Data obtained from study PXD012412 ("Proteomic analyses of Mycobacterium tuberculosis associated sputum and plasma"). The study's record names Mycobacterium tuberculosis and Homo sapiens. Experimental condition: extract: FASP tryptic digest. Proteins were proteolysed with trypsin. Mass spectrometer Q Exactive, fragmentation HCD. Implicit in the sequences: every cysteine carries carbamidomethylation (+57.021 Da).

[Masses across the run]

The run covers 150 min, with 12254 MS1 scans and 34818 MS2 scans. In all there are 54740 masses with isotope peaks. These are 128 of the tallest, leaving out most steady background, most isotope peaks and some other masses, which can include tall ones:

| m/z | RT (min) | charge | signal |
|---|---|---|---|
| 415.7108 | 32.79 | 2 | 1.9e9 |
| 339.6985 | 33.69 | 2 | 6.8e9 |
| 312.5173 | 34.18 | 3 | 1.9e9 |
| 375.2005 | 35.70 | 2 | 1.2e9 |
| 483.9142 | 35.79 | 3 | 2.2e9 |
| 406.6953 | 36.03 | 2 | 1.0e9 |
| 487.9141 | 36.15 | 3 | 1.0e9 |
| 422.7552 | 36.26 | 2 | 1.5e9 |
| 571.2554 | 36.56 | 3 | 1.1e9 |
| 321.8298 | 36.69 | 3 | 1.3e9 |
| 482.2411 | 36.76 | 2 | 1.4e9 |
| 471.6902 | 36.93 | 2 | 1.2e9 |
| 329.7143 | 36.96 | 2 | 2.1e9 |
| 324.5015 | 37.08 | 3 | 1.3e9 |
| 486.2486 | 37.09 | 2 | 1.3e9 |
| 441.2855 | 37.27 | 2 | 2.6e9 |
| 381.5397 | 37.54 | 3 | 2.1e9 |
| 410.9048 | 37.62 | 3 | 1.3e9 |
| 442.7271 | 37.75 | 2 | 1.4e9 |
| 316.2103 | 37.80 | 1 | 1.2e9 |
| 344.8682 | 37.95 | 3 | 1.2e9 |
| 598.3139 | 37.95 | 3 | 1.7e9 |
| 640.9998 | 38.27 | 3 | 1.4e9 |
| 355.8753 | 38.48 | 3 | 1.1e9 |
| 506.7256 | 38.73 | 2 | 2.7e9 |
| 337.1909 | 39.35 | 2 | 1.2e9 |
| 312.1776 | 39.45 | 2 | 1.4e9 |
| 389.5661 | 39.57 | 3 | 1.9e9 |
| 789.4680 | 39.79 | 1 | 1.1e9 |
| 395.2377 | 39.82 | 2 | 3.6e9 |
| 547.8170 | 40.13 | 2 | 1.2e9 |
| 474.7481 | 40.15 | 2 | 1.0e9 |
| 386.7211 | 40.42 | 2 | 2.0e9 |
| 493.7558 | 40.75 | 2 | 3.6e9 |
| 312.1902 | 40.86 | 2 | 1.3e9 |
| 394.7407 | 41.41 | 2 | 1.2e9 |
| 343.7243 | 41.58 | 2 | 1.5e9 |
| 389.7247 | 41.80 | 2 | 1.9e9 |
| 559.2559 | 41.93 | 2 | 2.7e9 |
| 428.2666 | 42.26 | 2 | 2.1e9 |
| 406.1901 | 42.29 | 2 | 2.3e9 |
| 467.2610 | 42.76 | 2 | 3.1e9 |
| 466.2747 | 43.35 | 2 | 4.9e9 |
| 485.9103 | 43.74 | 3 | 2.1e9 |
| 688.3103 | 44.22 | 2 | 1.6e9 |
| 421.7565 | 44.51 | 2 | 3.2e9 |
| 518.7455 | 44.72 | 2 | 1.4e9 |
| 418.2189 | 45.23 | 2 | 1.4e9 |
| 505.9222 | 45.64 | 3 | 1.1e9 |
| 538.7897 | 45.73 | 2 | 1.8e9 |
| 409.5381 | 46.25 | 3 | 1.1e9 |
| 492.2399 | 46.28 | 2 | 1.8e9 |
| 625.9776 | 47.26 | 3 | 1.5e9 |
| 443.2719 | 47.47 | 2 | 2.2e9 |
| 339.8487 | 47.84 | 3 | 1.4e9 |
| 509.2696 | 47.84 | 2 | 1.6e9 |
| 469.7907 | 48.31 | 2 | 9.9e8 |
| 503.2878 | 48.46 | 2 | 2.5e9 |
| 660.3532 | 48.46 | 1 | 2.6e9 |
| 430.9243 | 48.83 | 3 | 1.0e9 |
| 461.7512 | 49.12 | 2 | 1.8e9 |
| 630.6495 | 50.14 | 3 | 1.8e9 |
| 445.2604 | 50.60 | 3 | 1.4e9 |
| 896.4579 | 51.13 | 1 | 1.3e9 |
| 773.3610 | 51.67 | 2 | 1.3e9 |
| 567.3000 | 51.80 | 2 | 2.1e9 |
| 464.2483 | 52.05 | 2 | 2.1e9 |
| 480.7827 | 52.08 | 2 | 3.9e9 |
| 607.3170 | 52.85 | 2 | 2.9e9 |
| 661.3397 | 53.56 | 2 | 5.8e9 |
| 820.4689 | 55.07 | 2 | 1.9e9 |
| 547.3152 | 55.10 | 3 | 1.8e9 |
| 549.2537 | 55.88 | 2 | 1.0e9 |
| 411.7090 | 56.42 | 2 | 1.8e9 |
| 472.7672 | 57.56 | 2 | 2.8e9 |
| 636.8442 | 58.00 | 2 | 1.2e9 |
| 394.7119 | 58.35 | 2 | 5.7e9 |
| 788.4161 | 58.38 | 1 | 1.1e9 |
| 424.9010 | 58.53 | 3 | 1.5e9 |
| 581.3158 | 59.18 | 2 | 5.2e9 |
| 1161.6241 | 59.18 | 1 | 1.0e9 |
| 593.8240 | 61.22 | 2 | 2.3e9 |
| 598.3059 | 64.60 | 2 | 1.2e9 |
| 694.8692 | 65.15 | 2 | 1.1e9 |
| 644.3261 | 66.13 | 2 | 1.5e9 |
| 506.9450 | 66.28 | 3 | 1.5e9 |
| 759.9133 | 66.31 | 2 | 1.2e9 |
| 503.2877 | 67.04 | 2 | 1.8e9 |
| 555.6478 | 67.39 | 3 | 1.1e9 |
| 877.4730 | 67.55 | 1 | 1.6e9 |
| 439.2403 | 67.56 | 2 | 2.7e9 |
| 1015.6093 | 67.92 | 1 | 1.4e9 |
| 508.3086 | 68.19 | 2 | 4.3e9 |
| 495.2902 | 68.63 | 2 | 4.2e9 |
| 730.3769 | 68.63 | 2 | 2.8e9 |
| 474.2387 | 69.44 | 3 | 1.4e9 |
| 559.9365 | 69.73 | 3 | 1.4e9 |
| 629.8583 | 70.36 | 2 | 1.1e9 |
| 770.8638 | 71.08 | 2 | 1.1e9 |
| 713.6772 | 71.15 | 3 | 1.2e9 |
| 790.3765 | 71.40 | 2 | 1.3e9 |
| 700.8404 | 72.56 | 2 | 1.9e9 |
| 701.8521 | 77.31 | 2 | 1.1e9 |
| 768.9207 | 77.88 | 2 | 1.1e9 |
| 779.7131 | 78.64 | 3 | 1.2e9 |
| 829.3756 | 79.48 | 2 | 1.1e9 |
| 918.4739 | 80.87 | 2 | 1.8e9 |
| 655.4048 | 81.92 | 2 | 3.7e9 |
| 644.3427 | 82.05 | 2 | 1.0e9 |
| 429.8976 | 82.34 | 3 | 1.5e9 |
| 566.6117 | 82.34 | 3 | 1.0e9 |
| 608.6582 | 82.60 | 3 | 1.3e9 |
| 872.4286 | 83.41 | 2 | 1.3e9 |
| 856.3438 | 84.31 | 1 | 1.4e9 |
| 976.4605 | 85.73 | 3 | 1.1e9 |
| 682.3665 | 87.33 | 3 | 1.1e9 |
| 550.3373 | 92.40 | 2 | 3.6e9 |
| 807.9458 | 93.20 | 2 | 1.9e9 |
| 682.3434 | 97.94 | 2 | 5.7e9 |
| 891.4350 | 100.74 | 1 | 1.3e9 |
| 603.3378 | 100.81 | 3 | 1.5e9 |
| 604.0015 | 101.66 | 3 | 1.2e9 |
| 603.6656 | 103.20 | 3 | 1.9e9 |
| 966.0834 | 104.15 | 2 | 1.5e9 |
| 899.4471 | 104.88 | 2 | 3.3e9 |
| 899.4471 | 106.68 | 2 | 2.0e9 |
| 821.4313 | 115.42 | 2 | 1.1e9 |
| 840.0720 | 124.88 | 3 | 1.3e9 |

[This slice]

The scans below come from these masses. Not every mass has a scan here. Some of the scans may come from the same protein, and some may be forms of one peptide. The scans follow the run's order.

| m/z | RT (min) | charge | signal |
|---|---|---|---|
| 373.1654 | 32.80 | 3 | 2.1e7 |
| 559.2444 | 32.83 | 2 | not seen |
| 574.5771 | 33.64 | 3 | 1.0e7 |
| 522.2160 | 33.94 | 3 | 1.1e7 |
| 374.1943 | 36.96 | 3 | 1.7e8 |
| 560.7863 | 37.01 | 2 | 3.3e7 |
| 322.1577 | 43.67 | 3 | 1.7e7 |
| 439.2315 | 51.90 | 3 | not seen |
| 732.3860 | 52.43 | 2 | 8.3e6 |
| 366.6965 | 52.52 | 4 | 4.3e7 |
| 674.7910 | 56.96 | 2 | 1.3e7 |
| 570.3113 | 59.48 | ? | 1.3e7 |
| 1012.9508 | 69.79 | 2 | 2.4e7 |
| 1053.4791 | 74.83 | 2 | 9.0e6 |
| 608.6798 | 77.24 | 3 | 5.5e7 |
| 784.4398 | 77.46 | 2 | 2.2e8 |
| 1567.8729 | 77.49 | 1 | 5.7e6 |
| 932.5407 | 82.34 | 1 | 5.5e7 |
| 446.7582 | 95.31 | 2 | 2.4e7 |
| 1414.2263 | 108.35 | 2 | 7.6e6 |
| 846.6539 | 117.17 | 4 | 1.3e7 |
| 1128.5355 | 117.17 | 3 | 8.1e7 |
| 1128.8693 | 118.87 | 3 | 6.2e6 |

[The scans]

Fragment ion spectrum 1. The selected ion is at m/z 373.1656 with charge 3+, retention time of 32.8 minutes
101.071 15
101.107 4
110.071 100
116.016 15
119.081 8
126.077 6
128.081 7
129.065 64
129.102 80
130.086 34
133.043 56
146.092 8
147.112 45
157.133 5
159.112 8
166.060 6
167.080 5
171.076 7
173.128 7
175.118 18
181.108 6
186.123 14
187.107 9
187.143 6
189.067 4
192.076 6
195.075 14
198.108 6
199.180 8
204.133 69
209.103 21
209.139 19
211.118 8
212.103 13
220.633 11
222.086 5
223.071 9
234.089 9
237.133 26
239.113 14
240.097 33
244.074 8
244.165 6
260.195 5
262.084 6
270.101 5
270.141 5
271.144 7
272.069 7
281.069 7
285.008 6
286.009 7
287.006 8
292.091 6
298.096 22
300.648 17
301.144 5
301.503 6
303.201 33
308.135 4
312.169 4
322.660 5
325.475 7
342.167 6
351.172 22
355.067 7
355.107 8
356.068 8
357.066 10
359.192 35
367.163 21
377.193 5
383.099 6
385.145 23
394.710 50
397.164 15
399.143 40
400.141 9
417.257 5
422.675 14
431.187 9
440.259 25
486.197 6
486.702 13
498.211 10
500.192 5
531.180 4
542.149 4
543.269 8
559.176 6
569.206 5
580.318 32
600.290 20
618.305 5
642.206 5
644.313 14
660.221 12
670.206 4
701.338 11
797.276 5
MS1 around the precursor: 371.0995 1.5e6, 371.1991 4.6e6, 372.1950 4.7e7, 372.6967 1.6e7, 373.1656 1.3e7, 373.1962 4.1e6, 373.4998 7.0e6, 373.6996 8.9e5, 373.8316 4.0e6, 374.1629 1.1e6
Peptide: QQCTCHVGK (confident, 99%)
From: IgGFc-binding protein (FCGBP, Q9Y6R7)
Fragment annotation: {"101.071": "a1", "101.107": "imm K", "110.071": "imm H", "129.102": "y1-H2O", "130.086": "y1-NH3", "133.043": "imm C(cam)", "147.112": "y1", "186.123": "y2-H2O", "187.107": "y2-NH3", "204.133": "y2", "220.633": "y4++", "239.113": "b2-H2O", "240.097": "b2-NH3", "300.648": "y5++", "303.201": "y3", "342.167": "y6-H2O++", "351.172": "y6++", "367.163": "precursor-H2O+++", "397.164": "internal CHV", "399.143": "b3-H2O", "422.675": "y7-NH3++", "431.187": "y7++", "440.259": "y4", "486.197": "b8++", "486.702": "y8-NH3++", "498.211": "internal TCHV", "500.192": "b4-H2O", "559.176": "internal CTCH", "600.290": "y5", "660.221": "b5-H2O", "701.338": "y6", "797.276": "b6-H2O"}

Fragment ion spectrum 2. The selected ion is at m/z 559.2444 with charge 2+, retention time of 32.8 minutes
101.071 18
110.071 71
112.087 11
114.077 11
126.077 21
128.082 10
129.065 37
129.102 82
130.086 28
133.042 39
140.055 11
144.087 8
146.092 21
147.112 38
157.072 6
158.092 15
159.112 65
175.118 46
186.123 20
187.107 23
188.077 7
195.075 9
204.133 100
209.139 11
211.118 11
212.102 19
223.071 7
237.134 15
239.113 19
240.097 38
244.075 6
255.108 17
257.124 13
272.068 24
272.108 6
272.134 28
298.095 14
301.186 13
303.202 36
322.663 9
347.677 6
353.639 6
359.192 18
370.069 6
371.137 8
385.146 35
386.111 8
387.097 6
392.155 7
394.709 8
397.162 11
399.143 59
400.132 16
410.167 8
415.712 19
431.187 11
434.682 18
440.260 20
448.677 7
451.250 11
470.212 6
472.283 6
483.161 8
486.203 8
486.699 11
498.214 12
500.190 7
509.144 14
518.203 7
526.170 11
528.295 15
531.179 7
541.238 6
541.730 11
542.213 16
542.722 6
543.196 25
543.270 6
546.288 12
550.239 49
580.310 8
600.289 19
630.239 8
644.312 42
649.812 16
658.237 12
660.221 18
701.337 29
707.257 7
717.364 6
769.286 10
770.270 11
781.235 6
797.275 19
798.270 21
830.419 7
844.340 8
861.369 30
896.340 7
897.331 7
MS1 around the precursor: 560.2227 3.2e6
Same neutral mass as scan 1, at another charge and at about the same time. The peaks in common include that scan's y1, y2, y3, y4, y5, y6 and y7++.
Peptide: QQCTCHVGK (confident, 99%)
From: IgGFc-binding protein (FCGBP, Q9Y6R7)
Fragment annotation: {"101.071": "a1", "110.071": "imm H", "129.102": "y1-H2O", "130.086": "y1-NH3", "133.042": "imm C(cam)", "147.112": "y1", "186.123": "y2-H2O", "187.107": "y2-NH3", "204.133": "y2", "209.139": "internal HV-CO", "237.134": "internal HV", "239.113": "b2-H2O", "240.097": "b2-NH3", "257.124": "b2", "298.095": "internal CH", "303.202": "y3", "397.162": "internal CHV", "399.143": "b3-H2O", "431.187": "y7++", "440.260": "y4", "448.677": "b7-H2O++", "486.699": "y8-NH3++", "498.214": "internal TCHV", "500.190": "b4-H2O", "518.203": "b4", "550.239": "precursor-H2O++", "600.289": "y5", "660.221": "b5-H2O", "701.337": "y6", "797.275": "b6-H2O", "798.270": "b6-NH3", "844.340": "y7-NH3", "861.369": "y7", "896.340": "b7-H2O", "897.331": "b7-NH3"}

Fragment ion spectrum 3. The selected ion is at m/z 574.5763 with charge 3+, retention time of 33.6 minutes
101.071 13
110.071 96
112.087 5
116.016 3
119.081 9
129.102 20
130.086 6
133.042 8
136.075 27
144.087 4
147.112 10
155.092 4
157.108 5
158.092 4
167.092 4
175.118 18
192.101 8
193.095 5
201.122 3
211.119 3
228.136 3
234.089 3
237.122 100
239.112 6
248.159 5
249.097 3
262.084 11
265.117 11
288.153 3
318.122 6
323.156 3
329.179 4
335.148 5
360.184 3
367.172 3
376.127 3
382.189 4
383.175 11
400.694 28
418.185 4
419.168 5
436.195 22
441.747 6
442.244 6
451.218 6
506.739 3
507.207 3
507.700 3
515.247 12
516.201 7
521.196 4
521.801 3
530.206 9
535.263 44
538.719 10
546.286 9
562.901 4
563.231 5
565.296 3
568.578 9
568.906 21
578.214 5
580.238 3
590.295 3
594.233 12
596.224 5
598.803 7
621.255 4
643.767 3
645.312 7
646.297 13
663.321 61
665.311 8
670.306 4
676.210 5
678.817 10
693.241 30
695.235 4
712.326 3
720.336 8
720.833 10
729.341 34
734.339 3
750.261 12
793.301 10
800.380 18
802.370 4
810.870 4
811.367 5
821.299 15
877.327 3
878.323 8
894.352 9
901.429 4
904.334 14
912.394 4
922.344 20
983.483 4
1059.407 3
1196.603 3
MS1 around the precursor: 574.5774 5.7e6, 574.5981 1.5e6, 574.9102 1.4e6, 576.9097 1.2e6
Peptide: RCTCN(+0.98)GATHQVTCR (fairly confident, 90%)
From: IgGFc-binding protein (FCGBP, Q9Y6R7)
Fragment annotation: {"101.071": "imm Q", "110.071": "imm H", "112.087": "imm R-NH3", "133.042": "imm C(cam)", "157.108": "y1-H2O", "158.092": "y1-NH3", "175.118": "y1", "201.122": "internal VT", "211.119": "internal TH-CO", "234.089": "internal CT-CO", "239.112": "internal TH", "262.084": "internal CT", "318.122": "y2-NH3", "323.156": "y5-H2O++", "329.179": "internal QVT", "335.148": "y2", "367.172": "internal THQ", "400.694": "y6++", "418.185": "b3", "419.168": "y3-NH3", "436.195": "y3", "451.218": "y7++", "515.247": "y9++", "521.196": "b9-H2O++", "530.206": "b9++", "535.263": "y4", "568.578": "precursor-H2O+++", "568.906": "precursor-NH3+++", "578.214": "b4", "594.233": "b10++", "643.767": "b11++", "645.312": "y5-H2O", "646.297": "y5-NH3", "663.321": "y5", "676.210": "b5-NH3", "693.241": "b5", "750.261": "b6", "793.301": "a7", "800.380": "y6", "821.299": "b7", "894.352": "a8", "901.429": "y7", "904.334": "b8-H2O", "922.344": "b8", "1059.407": "b9"}

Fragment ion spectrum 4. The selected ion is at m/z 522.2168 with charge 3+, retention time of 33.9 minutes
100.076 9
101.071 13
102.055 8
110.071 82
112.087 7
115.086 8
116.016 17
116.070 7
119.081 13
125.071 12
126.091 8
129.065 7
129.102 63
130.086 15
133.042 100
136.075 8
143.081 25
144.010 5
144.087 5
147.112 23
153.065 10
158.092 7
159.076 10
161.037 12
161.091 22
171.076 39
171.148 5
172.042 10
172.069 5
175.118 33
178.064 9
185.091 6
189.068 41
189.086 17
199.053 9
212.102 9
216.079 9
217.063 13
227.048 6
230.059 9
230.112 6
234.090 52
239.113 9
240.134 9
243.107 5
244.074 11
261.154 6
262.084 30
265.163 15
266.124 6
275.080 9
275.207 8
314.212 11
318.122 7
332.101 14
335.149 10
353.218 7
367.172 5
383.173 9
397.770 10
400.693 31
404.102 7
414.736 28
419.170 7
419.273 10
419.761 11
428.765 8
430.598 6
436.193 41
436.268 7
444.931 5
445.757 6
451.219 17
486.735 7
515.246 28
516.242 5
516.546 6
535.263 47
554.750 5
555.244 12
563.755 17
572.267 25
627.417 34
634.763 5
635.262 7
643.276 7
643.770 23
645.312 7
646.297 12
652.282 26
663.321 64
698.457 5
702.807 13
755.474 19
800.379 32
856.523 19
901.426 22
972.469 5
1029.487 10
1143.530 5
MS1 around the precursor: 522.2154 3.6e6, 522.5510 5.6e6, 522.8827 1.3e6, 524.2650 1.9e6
Against scan 3, the neutral mass is about 157.08 Da lighter. Recurring here: scan 3's y3, y4, y5, y6, y6++, y7, y7++ and y9++.
Peptide: CTCNGATHQVTCR (confident, 99%)
From: IgGFc-binding protein (FCGBP, Q9Y6R7)
Fragment annotation: {"101.071": "imm Q", "110.071": "imm H", "112.087": "imm R-NH3", "129.065": "internal GA", "133.042": "a1", "158.092": "y1-NH3", "175.118": "y1", "212.102": "internal GAT-H2O", "230.112": "internal GAT", "234.090": "a2", "239.113": "internal TH", "243.107": "internal NGA", "244.074": "b2-H2O", "262.084": "b2", "266.124": "internal HQ", "275.080": "internal CN", "318.122": "y2-NH3", "332.101": "internal CNG", "335.149": "y2", "367.172": "internal THQ", "400.693": "y6++", "404.102": "b3-H2O", "419.170": "y3-NH3", "436.193": "y3", "451.219": "y7++", "486.735": "y8++", "515.246": "y9++", "516.546": "precursor-NH3+++", "535.263": "y4", "563.755": "y10-NH3++", "572.267": "y10++", "643.276": "y11-H2O++", "643.770": "y11-NH3++", "645.312": "y5-H2O", "646.297": "y5-NH3", "652.282": "y11++", "663.321": "y5", "702.807": "y12++", "800.379": "y6", "901.426": "y7", "972.469": "y8", "1029.487": "y9", "1143.530": "y10"}

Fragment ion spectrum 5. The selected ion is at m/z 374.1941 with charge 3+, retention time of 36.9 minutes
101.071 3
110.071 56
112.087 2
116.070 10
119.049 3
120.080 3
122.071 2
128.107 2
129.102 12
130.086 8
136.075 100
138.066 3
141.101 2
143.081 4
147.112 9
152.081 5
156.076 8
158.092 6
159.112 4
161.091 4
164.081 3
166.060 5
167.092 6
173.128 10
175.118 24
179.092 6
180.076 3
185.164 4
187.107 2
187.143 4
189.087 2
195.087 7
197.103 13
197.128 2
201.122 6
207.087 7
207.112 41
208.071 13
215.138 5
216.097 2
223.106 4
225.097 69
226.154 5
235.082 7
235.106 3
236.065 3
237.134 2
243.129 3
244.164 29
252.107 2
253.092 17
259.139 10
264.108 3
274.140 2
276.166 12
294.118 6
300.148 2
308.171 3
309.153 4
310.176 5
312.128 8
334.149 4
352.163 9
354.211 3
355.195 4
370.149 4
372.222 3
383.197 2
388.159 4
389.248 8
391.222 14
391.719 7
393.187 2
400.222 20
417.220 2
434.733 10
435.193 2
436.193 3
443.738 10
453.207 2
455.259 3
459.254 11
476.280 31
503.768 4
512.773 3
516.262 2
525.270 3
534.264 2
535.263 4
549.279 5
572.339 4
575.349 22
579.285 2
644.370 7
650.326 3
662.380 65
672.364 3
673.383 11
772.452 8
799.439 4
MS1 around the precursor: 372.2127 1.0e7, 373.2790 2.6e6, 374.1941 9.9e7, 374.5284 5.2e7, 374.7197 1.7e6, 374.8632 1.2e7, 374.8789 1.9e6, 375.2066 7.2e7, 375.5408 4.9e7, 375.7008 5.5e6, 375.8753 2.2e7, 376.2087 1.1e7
Peptide: AYSHSVSLTR (confident, 99%)
From: IgGFc-binding protein (FCGBP, Q9Y6R7)
Fragment annotation: {"110.071": "imm H", "112.087": "imm R-NH3", "136.075": "imm Y", "158.092": "y1-NH3", "159.112": "internal SV-CO", "173.128": "internal SL-CO", "175.118": "y1", "187.107": "internal SV", "187.143": "internal LT-CO", "197.103": "internal SH-CO", "197.128": "internal LT-H2O", "201.122": "internal SL", "207.087": "internal SH-H2O", "207.112": "a2", "215.138": "internal LT", "225.097": "internal SH", "235.106": "b2", "259.139": "y2-NH3", "274.140": "internal SVS", "276.166": "y2", "294.118": "internal SHS-H2O", "312.128": "internal SHS", "370.149": "internal YSH-H2O", "372.222": "y3-NH3", "388.159": "internal YSH", "389.248": "y3", "391.222": "y7-H2O++", "400.222": "y7++", "434.733": "y8-H2O++", "443.738": "y8++", "459.254": "y4-NH3", "476.280": "y4", "516.262": "y9-H2O++", "525.270": "y9++", "575.349": "y5", "644.370": "y6-H2O", "662.380": "y6", "799.439": "y7"}

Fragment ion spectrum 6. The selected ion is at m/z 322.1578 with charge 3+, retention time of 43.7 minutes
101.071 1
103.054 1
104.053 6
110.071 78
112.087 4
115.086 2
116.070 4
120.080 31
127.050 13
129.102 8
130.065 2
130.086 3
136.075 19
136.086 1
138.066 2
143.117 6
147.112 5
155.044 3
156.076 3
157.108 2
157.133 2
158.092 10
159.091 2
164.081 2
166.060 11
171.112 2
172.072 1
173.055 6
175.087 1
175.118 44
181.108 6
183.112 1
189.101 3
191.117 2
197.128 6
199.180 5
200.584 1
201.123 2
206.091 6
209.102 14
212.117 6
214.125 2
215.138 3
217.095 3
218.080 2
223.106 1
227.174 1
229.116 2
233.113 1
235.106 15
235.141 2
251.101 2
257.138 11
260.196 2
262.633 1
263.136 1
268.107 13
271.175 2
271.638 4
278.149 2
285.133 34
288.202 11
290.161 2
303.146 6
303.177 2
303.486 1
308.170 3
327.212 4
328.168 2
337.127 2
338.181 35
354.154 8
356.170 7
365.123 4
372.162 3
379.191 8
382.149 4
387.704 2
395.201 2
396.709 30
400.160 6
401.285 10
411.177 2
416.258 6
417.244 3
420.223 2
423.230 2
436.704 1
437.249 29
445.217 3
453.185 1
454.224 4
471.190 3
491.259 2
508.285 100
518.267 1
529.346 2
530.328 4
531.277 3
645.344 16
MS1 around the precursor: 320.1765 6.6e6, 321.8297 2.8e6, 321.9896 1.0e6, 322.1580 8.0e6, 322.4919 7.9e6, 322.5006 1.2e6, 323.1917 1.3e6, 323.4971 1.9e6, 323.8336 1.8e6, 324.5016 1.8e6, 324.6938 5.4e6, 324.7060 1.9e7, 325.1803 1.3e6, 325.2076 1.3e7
Peptide: GIPGEDGYR isolated at M+1 (tentative, 50%)
From: Collagen alpha-3(VI) chain (COL6A3, P12111), if the peptide is right
Fragment annotation: {"112.087": "imm R-NH3", "136.075": "imm Y", "143.117": "a2", "157.108": "y1-H2O", "158.092": "y1-NH3", "171.112": "b2", "175.118": "y1", "338.181": "y2", "395.201": "y3", "454.224": "b5"}

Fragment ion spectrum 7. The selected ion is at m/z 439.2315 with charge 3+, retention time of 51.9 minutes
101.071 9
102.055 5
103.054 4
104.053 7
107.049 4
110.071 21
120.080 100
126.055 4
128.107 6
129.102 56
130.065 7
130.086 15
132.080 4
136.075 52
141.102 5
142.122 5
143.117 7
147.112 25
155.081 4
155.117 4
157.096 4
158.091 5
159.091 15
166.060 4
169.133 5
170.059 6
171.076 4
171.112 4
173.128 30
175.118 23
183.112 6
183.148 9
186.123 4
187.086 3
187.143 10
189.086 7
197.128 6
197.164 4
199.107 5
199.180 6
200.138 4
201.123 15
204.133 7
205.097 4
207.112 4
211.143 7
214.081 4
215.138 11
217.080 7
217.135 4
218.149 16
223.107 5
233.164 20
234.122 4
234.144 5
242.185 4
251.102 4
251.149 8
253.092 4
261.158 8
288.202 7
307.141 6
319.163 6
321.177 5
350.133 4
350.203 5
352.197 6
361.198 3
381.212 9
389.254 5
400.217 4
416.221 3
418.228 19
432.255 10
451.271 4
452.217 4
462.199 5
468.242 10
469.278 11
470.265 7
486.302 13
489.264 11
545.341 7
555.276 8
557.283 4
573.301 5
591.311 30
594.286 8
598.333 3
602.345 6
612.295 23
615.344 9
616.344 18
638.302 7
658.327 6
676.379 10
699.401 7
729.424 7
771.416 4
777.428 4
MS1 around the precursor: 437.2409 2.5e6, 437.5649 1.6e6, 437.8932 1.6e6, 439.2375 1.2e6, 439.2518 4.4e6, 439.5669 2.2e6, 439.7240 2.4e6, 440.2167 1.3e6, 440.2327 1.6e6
Peptide: KLFSDLGSSYAK (confident, 99%)
From: Protein FAM3D (FAM3D, Q96BQ1)
Fragment annotation: {"120.080": "imm F", "129.102": "y1-H2O", "130.086": "y1-NH3", "136.075": "imm Y", "147.112": "y1", "186.123": "b3-H2O++", "200.138": "y2-H2O", "201.123": "y2-NH3", "218.149": "y2", "242.185": "b2", "350.133": "internal FSD", "381.212": "y3", "389.254": "b3", "468.242": "y4", "555.276": "y5", "573.301": "b5-H2O", "591.311": "b5", "594.286": "y6-H2O", "612.295": "y6"}

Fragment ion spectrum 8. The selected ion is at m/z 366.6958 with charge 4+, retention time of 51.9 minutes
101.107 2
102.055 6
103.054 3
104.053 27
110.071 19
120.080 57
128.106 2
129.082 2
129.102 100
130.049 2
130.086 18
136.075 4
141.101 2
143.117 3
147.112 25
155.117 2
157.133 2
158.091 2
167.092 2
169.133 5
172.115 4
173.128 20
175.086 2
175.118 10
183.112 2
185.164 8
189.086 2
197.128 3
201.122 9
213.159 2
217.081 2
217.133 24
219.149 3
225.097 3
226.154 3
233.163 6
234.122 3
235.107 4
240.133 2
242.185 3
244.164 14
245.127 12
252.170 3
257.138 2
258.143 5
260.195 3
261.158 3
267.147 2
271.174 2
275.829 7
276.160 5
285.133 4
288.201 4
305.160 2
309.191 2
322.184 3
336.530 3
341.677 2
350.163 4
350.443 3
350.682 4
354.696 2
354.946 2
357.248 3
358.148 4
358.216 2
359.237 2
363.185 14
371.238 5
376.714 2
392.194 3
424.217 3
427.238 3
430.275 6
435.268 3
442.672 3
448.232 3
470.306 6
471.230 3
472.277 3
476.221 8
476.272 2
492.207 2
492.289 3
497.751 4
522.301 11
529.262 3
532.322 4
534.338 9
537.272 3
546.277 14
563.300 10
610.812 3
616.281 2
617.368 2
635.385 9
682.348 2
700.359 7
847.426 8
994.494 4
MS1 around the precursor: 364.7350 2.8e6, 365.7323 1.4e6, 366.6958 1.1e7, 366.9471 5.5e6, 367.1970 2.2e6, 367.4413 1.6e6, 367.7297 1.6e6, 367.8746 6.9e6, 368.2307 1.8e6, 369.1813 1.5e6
Peptide: MIKPFFHSLSEK (confident, 99%)
From: Thioredoxin (TXN, P10599)
Fragment annotation: {"101.107": "imm K", "102.055": "imm E", "104.053": "imm M", "110.071": "imm H", "120.080": "imm F", "129.102": "y1-H2O", "130.086": "y1-NH3", "147.112": "y1", "173.128": "internal SL-CO", "183.112": "internal SL-H2O", "189.086": "internal SE-CO", "201.122": "internal SL", "217.081": "internal SE", "217.133": "a2", "225.097": "internal HS", "226.154": "internal KP", "234.122": "y6+++", "242.185": "internal IK", "245.127": "b2", "257.138": "internal FH-CO", "258.143": "y2-H2O", "285.133": "internal FH", "341.677": "y6-H2O++", "350.682": "y6++", "363.185": "y3", "392.194": "internal PFF", "424.217": "y7++", "476.272": "y4", "497.751": "y8++", "537.272": "y9-H2O++", "546.277": "y9++", "563.300": "y5", "616.281": "internal PFFHS", "682.348": "y6-H2O", "700.359": "y6", "847.426": "y7", "994.494": "y8"}

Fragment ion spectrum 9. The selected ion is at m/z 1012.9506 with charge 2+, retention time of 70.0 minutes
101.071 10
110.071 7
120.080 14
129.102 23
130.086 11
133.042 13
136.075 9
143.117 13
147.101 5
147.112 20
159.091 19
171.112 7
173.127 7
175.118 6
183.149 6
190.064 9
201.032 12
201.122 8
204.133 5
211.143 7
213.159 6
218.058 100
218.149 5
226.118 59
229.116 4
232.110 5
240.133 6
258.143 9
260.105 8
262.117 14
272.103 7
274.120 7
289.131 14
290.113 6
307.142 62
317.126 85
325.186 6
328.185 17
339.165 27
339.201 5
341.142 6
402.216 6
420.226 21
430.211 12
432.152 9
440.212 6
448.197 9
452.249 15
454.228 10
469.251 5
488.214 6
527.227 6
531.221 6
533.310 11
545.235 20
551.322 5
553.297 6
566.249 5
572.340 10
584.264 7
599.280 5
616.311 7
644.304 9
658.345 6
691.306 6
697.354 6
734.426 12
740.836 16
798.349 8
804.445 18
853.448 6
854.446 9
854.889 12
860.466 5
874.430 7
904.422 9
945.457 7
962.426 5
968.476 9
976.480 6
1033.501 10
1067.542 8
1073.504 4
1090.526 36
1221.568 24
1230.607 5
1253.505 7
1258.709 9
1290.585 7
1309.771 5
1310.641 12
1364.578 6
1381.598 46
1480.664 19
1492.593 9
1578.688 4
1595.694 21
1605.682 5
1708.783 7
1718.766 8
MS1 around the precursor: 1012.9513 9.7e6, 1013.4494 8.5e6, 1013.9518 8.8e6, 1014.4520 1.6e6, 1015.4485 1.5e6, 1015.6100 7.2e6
Peptide: GCVLDVCMGGGDRDILCK (confident, 99%)
From: IgGFc-binding protein (FCGBP, Q9Y6R7)
Fragment annotation: {"129.102": "y1-H2O", "130.086": "y1-NH3", "133.042": "imm C(cam)", "147.112": "y1", "190.064": "a2", "201.122": "internal LD-CO", "213.159": "internal VL", "218.058": "b2", "229.116": "internal LD", "232.110": "internal CV-CO", "260.105": "internal CV", "274.120": "internal LC", "289.131": "a3", "290.113": "y2-NH3", "307.142": "y2", "317.126": "b3", "328.185": "internal VLD", "402.216": "y3-H2O", "420.226": "y3", "430.211": "b4", "488.214": "internal CVLD", "527.227": "b5-H2O", "533.310": "y4", "545.235": "b5", "616.311": "a6", "644.304": "b6", "691.306": "y12++", "740.836": "y13++", "798.349": "y14++", "854.889": "y15++", "904.422": "y16++", "976.480": "y8", "1033.501": "y9", "1073.504": "y10-NH3", "1090.526": "y10", "1221.568": "y11", "1364.578": "y12-NH3", "1381.598": "y12", "1480.664": "y13", "1492.593": "b14", "1595.694": "y14", "1605.682": "b15", "1708.783": "y15", "1718.766": "b16"}

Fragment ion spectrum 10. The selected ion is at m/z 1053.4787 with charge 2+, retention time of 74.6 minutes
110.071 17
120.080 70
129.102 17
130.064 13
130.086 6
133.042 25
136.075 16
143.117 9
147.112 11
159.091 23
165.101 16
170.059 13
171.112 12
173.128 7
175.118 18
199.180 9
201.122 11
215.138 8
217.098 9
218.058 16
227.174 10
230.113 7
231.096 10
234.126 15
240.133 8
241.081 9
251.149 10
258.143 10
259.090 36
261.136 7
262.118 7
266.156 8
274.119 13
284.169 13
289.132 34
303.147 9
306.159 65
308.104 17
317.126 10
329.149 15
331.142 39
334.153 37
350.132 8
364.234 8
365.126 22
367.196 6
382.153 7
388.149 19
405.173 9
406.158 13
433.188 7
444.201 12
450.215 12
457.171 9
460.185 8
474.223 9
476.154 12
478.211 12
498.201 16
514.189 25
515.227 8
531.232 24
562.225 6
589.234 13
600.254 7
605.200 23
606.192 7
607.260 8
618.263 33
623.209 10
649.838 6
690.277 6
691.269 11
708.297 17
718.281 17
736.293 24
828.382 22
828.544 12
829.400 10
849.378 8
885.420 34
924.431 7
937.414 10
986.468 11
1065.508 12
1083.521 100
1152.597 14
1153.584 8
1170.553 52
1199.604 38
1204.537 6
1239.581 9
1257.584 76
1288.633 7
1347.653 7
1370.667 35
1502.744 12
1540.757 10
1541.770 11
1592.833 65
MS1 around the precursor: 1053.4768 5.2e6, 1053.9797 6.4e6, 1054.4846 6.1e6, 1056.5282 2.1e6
Peptide: EEFCGLLSSPTGPLSSCHK (confident, 99%)
From: IgGFc-binding protein (FCGBP, Q9Y6R7)
Fragment annotation: {"110.071": "imm H", "120.080": "imm F", "129.102": "y1-H2O", "130.086": "y1-NH3", "133.042": "imm C(cam)", "143.117": "internal GL-CO", "147.112": "y1", "171.112": "internal GL", "173.128": "internal LS-CO", "199.180": "internal LL-CO", "201.122": "internal LS", "218.058": "internal CG", "227.174": "internal LL", "231.096": "a2", "241.081": "b2-H2O", "259.090": "b2", "284.169": "y2", "308.104": "internal FC", "331.142": "internal CGL", "365.126": "internal FCG", "388.149": "b3-H2O", "406.158": "b3", "444.201": "y3", "478.211": "internal FCGL", "531.232": "y4", "600.254": "y5-H2O", "605.200": "b5-H2O", "618.263": "y5", "623.209": "b5", "708.297": "a6", "718.281": "b6-H2O", "736.293": "b6", "849.378": "b7", "885.420": "y8", "924.431": "y17++", "986.468": "y9", "1065.508": "y10-H2O", "1083.521": "y10", "1170.553": "y11", "1239.581": "y12-H2O", "1257.584": "y12", "1370.667": "y13"}

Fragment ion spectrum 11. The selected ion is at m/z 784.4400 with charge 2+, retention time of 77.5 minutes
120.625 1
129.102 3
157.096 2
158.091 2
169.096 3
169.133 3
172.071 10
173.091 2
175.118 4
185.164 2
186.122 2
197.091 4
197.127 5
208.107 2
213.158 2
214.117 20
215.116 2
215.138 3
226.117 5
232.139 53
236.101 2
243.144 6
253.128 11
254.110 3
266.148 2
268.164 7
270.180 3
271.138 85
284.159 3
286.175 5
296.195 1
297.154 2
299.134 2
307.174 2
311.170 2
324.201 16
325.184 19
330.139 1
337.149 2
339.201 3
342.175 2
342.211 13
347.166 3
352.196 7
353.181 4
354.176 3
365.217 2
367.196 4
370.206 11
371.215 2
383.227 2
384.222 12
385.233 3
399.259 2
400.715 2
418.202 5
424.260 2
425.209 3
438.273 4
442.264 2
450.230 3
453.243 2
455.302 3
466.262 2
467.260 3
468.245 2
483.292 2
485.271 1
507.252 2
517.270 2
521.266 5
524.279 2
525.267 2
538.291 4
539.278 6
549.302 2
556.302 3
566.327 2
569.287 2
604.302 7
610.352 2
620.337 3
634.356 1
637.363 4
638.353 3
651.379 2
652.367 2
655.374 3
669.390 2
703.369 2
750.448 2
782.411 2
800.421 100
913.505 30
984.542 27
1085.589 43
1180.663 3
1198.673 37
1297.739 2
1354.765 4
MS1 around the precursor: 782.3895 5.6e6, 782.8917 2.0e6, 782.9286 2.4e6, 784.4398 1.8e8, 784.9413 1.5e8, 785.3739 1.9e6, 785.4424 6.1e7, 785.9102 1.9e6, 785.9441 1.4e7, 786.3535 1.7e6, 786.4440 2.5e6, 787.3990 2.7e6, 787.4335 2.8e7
Peptide: VNGVLTALPVSVADGR (confident, 99%)
From: IgGFc-binding protein (FCGBP, Q9Y6R7)
Fragment annotation: {"129.102": "internal GV-CO", "157.096": "internal GV", "158.091": "y1-NH3", "169.133": "internal PV-CO", "172.071": "internal NG", "173.091": "internal TA", "175.118": "y1", "185.164": "internal VL-CO", "186.122": "a2", "197.091": "b2-NH3", "197.127": "internal PV", "213.158": "internal VL", "214.117": "b2", "215.138": "internal LT", "232.139": "y2", "243.144": "a3", "253.128": "b3-H2O", "254.110": "b3-NH3", "266.148": "internal PVS-H2O", "268.164": "internal LTA-H2O", "270.180": "internal GVL", "271.138": "b3", "284.159": "internal PVS", "286.175": "internal LTA", "330.139": "y3-NH3", "342.211": "a4", "347.166": "y3", "352.196": "b4-H2O", "353.181": "b4-NH3", "370.206": "b4", "383.227": "internal TALP", "384.222": "internal NGVL", "399.259": "internal LTAL", "400.715": "y8++", "418.202": "y4", "466.262": "b5-NH3", "483.292": "b5", "517.270": "y5", "566.327": "b6-H2O", "569.287": "internal PVSVAD", "604.302": "y6", "637.363": "b7-H2O", "638.353": "b7-NH3", "655.374": "b7", "703.369": "y7", "750.448": "b8-H2O", "782.411": "y8-H2O", "800.421": "y8", "913.505": "y9", "984.542": "y10", "1085.589": "y11", "1180.663": "y12-H2O", "1198.673": "y12", "1297.739": "y13", "1354.765": "y14"}

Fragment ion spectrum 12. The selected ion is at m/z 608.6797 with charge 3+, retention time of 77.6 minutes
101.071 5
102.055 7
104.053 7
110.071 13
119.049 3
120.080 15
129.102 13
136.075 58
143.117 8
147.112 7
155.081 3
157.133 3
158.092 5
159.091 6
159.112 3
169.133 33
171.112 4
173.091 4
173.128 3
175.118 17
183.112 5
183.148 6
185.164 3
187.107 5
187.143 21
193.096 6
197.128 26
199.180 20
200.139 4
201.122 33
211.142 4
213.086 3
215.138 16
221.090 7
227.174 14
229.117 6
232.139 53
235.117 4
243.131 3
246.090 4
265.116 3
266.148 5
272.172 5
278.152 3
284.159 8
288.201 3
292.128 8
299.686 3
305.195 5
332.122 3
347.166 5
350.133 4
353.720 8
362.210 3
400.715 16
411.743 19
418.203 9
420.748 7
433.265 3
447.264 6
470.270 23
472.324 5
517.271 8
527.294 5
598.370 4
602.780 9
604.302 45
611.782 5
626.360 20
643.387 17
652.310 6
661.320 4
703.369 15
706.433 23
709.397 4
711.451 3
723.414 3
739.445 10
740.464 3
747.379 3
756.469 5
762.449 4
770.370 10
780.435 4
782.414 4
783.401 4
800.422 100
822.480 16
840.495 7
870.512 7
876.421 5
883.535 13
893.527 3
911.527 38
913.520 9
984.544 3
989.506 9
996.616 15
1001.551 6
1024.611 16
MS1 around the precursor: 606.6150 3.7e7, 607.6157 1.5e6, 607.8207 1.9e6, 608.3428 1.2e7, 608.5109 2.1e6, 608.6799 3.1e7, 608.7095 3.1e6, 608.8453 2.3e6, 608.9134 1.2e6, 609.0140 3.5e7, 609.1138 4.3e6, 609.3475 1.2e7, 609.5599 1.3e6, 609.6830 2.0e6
Relative to scan 11, this peptide measures about 256.15 Da heavier. The peaks in common include that scan's y3, y4, y5, y6, y7, y8, y8++ and y10. Shifted by that mass: scan 11's b2 to 470.270 (b4 here), b3 to 527.294 (b5 here), b4 to 626.360 (b6 here), b5 to 739.445 (b7 here), b7 to 911.527 (b9 here).
Peptide: VRVN(+0.98)GVLTALPVSVADGR (fairly confident, 95%)
From: IgGFc-binding protein (FCGBP, Q9Y6R7)
Fragment annotation: {"120.080": "b2-NH3++", "143.117": "internal VA-CO", "155.081": "internal TA-H2O", "158.092": "y1-NH3", "159.112": "internal VS-CO", "169.133": "internal PV-CO", "171.112": "internal VA", "173.091": "internal TA", "175.118": "y1", "183.148": "internal LP-CO", "187.107": "internal VS", "187.143": "internal LT-CO", "197.128": "internal PV", "211.142": "internal LP", "215.138": "internal LT", "232.139": "y2", "266.148": "internal PVS-H2O", "284.159": "internal PVS", "347.166": "y3", "400.715": "y8++", "411.743": "b8-H2O++", "418.203": "y4", "420.748": "b8++", "447.264": "b9-H2O++", "470.270": "b4", "517.271": "y5", "527.294": "b5", "604.302": "y6", "626.360": "b6", "703.369": "y7", "711.451": "a7", "739.445": "b7", "782.414": "y8-H2O", "783.401": "y8-NH3", "800.422": "y8", "822.480": "b8-H2O", "840.495": "b8", "883.535": "a9", "911.527": "b9", "984.544": "y10", "996.616": "a10", "1024.611": "b10"}

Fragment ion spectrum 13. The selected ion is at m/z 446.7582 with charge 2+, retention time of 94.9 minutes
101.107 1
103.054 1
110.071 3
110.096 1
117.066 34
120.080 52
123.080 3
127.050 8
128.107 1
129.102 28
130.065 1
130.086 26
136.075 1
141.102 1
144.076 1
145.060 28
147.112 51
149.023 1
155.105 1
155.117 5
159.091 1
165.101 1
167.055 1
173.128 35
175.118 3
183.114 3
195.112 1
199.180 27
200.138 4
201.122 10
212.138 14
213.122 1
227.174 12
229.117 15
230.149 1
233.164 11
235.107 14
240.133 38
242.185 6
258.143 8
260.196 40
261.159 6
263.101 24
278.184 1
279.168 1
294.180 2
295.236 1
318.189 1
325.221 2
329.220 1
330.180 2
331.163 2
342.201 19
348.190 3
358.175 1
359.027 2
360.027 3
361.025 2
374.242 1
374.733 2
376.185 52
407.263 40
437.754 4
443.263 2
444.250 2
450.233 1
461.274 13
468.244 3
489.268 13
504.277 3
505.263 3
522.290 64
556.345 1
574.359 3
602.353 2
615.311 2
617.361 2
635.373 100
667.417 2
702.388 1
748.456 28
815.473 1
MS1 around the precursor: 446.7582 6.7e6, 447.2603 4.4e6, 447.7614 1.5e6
Peptide: GSLLDFLK (confident, 99%)
From: Tyrosine-protein kinase HCK (HCK, P08631) (or a close relative)
Fragment annotation: {"101.107": "imm K", "117.066": "a2", "120.080": "imm F", "127.050": "b2-H2O", "129.102": "y1-H2O", "130.086": "y1-NH3", "145.060": "b2", "147.112": "y1", "173.128": "internal SL-CO", "183.114": "internal SL-H2O", "199.180": "internal LL-CO", "201.122": "internal SL", "227.174": "internal LL", "229.117": "internal LD", "230.149": "a3", "233.164": "internal FL-CO", "235.107": "internal DF-CO", "240.133": "b3-H2O", "242.185": "y2-H2O", "258.143": "b3", "260.196": "y2", "261.159": "internal FL", "263.101": "internal DF", "318.189": "y5++", "342.201": "internal LLD", "374.733": "y6++", "376.185": "internal LDF", "407.263": "y3", "437.754": "precursor-H2O++", "468.244": "b5-H2O", "489.268": "internal LLDF", "504.277": "y4-H2O", "505.263": "y4-NH3", "522.290": "y4", "615.311": "b6-H2O", "617.361": "y5-H2O", "635.373": "y5", "748.456": "y6"}

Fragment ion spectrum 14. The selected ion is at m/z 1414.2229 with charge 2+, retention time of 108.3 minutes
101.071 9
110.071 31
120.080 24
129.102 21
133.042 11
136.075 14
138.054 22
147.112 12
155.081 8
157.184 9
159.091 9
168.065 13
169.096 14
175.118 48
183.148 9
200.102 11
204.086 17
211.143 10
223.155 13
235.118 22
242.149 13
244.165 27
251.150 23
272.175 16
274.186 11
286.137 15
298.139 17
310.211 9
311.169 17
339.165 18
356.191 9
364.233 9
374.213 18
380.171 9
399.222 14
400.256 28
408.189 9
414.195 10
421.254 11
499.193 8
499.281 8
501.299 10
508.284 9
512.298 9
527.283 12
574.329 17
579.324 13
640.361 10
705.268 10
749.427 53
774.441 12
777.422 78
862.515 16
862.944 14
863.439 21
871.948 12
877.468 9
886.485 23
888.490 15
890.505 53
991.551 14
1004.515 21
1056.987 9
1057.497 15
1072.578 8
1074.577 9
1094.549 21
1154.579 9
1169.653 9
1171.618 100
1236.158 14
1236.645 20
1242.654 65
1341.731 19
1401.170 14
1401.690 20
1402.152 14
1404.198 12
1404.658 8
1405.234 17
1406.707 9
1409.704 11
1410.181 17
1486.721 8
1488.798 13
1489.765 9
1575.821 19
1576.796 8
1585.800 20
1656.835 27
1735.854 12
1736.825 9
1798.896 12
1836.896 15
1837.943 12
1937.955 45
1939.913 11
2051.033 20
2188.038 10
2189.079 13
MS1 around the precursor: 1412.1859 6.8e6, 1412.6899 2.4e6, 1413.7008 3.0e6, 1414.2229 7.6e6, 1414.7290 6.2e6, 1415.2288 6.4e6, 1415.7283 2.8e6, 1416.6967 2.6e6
Peptide: LQDGLLHITTCSFVAPWNSLSLAQR (confident, 99%)
From: Metalloproteinase inhibitor 1 (TIMP1, P01033)
Fragment annotation: {"101.071": "imm Q", "110.071": "imm H", "120.080": "imm F", "133.042": "imm C(cam)", "159.091": "imm W", "169.096": "internal AP", "175.118": "y1", "200.102": "internal AQ", "223.155": "internal LH-CO", "242.149": "b2", "251.150": "internal LH", "286.137": "internal DGL", "339.165": "b3-H2O", "364.233": "internal LLH", "374.213": "y3", "399.222": "internal DGLL", "414.195": "b4", "421.254": "internal GLLH", "527.283": "b5", "574.329": "y5", "640.361": "b6", "749.427": "a7", "774.441": "y7", "777.422": "b7", "862.515": "a8", "888.490": "y8", "890.505": "b8", "991.551": "b9", "1074.577": "y9", "1094.549": "y19++", "1154.579": "y10-NH3", "1171.618": "y10", "1242.654": "y11", "1341.731": "y12", "1405.234": "precursor-H2O++", "1486.721": "b13", "1488.798": "y13", "1575.821": "y14", "1585.800": "b14", "1656.835": "b15", "1735.854": "y15", "1836.896": "y16", "1937.955": "y17", "2051.033": "y18"}

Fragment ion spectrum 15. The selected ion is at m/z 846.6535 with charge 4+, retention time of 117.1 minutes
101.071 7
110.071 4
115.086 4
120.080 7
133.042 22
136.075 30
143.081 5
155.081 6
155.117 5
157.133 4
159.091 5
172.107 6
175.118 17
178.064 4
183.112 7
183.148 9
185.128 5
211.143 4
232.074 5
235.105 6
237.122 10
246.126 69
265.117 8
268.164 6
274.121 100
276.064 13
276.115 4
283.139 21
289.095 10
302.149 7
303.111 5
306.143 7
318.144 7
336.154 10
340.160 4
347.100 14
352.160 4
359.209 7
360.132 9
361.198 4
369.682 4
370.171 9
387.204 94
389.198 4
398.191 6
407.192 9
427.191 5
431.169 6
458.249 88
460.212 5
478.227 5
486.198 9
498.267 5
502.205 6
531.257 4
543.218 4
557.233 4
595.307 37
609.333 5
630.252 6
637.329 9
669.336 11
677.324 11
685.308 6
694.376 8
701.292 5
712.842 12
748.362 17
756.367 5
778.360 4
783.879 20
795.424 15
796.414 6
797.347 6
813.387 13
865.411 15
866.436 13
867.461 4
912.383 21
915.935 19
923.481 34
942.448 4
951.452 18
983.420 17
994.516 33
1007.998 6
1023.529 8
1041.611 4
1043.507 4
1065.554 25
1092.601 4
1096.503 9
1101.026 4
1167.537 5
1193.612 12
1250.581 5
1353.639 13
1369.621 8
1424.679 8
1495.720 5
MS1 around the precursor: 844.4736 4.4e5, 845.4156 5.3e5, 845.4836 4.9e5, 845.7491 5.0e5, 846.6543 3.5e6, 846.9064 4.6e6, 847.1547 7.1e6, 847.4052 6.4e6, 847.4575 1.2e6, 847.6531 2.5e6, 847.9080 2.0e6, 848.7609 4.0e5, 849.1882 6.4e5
Peptide: CLLPGQSGPLCDALATYAAACQAAGATVHPWR (confident, 99%)
From: IgGFc-binding protein (FCGBP, Q9Y6R7)
Fragment annotation: {"101.071": "imm Q", "110.071": "imm H", "115.086": "internal AA-CO", "133.042": "a1", "136.075": "imm Y", "143.081": "internal AA", "155.081": "internal PG", "157.133": "internal AL-CO", "159.091": "imm W", "175.118": "y1", "183.148": "internal LP-CO", "185.128": "internal AL", "211.143": "internal LP", "232.074": "internal AC", "235.105": "internal YA", "237.122": "internal TY-CO", "246.126": "a2", "265.117": "internal TY", "268.164": "internal LPG", "274.121": "b2", "276.064": "internal CD", "283.139": "internal PGQ", "289.095": "internal CQ", "303.111": "internal AAC", "306.143": "internal YAA", "318.144": "internal ATY-H2O", "336.154": "internal ATY", "347.100": "internal CDA", "359.209": "a3", "360.132": "internal ACQ", "361.198": "y2", "370.171": "internal PGQS", "387.204": "b3", "407.192": "internal ATYA", "427.191": "internal PGQSG", "431.169": "internal AACQ", "458.249": "y3", "486.198": "internal PLCD", "557.233": "internal PLCDA", "595.307": "y4", "669.336": "b6", "677.324": "y12++", "694.376": "y5", "712.842": "y13++", "748.362": "y14++", "756.367": "b7", "783.879": "y15++", "795.424": "y6", "813.387": "b8", "865.411": "y16++", "915.935": "y17++", "923.481": "y8", "942.448": "y18-H2O++", "951.452": "y18++", "994.516": "y9", "1007.998": "y19++", "1023.529": "b10", "1043.507": "y20++", "1065.554": "y10", "1101.026": "y21++", "1193.612": "y11", "1353.639": "y12", "1369.621": "b13", "1424.679": "y13", "1495.720": "y14"}

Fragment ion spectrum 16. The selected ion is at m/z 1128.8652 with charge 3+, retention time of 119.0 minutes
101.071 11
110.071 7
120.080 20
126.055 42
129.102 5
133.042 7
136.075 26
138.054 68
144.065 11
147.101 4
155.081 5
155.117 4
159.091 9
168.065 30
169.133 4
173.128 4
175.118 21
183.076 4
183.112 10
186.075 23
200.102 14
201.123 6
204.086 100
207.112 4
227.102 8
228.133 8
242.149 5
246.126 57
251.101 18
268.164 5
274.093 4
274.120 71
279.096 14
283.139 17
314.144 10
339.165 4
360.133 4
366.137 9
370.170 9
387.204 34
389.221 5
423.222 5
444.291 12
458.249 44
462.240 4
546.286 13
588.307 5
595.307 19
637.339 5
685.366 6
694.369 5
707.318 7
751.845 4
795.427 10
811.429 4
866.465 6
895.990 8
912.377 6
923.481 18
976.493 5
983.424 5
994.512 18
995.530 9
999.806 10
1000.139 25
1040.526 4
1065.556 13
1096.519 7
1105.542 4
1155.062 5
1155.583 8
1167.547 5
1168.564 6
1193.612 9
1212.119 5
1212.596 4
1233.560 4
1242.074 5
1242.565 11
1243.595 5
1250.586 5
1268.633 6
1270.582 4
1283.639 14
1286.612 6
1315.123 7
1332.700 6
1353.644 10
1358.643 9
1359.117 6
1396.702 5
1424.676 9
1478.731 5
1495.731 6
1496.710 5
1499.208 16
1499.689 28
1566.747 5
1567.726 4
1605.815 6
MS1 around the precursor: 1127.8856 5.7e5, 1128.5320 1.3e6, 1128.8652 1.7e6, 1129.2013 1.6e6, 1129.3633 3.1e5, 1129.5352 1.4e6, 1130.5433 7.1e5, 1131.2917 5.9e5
Peptide: unidentified

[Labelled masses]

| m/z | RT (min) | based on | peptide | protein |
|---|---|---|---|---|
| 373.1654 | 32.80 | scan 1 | QQCTCHVGK | FCGBP |
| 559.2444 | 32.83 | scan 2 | QQCTCHVGK | FCGBP |
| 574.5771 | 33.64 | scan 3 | RCTCN(+0.98)GATHQVTCR | FCGBP |
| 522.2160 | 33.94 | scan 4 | CTCNGATHQVTCR | FCGBP |
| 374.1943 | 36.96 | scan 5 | AYSHSVSLTR | FCGBP |
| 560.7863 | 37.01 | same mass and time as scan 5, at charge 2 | AYSHSVSLTR | FCGBP |
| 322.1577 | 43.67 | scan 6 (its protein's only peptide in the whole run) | GIPGEDGYR isolated at M+1 (uncertain) | COL6A3, if the peptide is right (rests on one peptide) |
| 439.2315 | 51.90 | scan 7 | KLFSDLGSSYAK | FAM3D |
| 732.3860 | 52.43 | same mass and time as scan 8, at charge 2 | MIKPFFHSLSEK | TXN |
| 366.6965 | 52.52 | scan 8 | MIKPFFHSLSEK | TXN |
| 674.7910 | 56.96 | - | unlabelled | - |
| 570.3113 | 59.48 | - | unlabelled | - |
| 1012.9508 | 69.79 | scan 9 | GCVLDVCMGGGDRDILCK | FCGBP |
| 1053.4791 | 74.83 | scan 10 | EEFCGLLSSPTGPLSSCHK | FCGBP |
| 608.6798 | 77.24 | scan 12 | VRVN(+0.98)GVLTALPVSVADGR | FCGBP |
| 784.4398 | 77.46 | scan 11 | VNGVLTALPVSVADGR | FCGBP |
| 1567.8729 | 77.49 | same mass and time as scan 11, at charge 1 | VNGVLTALPVSVADGR | FCGBP |
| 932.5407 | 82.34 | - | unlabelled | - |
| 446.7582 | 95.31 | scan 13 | GSLLDFLK | HCK (or a close relative) |
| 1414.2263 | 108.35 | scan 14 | LQDGLLHITTCSFVAPWNSLSLAQR | TIMP1 |
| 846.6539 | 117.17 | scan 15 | CLLPGQSGPLCDALATYAAACQAAGATVHPWR | FCGBP |
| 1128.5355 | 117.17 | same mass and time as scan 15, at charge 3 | CLLPGQSGPLCDALATYAAACQAAGATVHPWR | FCGBP |
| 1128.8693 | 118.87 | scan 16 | unlabelled | - |

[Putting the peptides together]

- Scans 1, 2, 3, 4, 5, 9, 10, 11, 12 and 15: 9 peptides of IgGFc-binding protein (FCGBP, Q9Y6R7). These scans cover residues 535-544, 823-836, 1096-1127, 1458-1476, 1754-1771, 1904-1921 and 2808-2816 of its 5405 residues.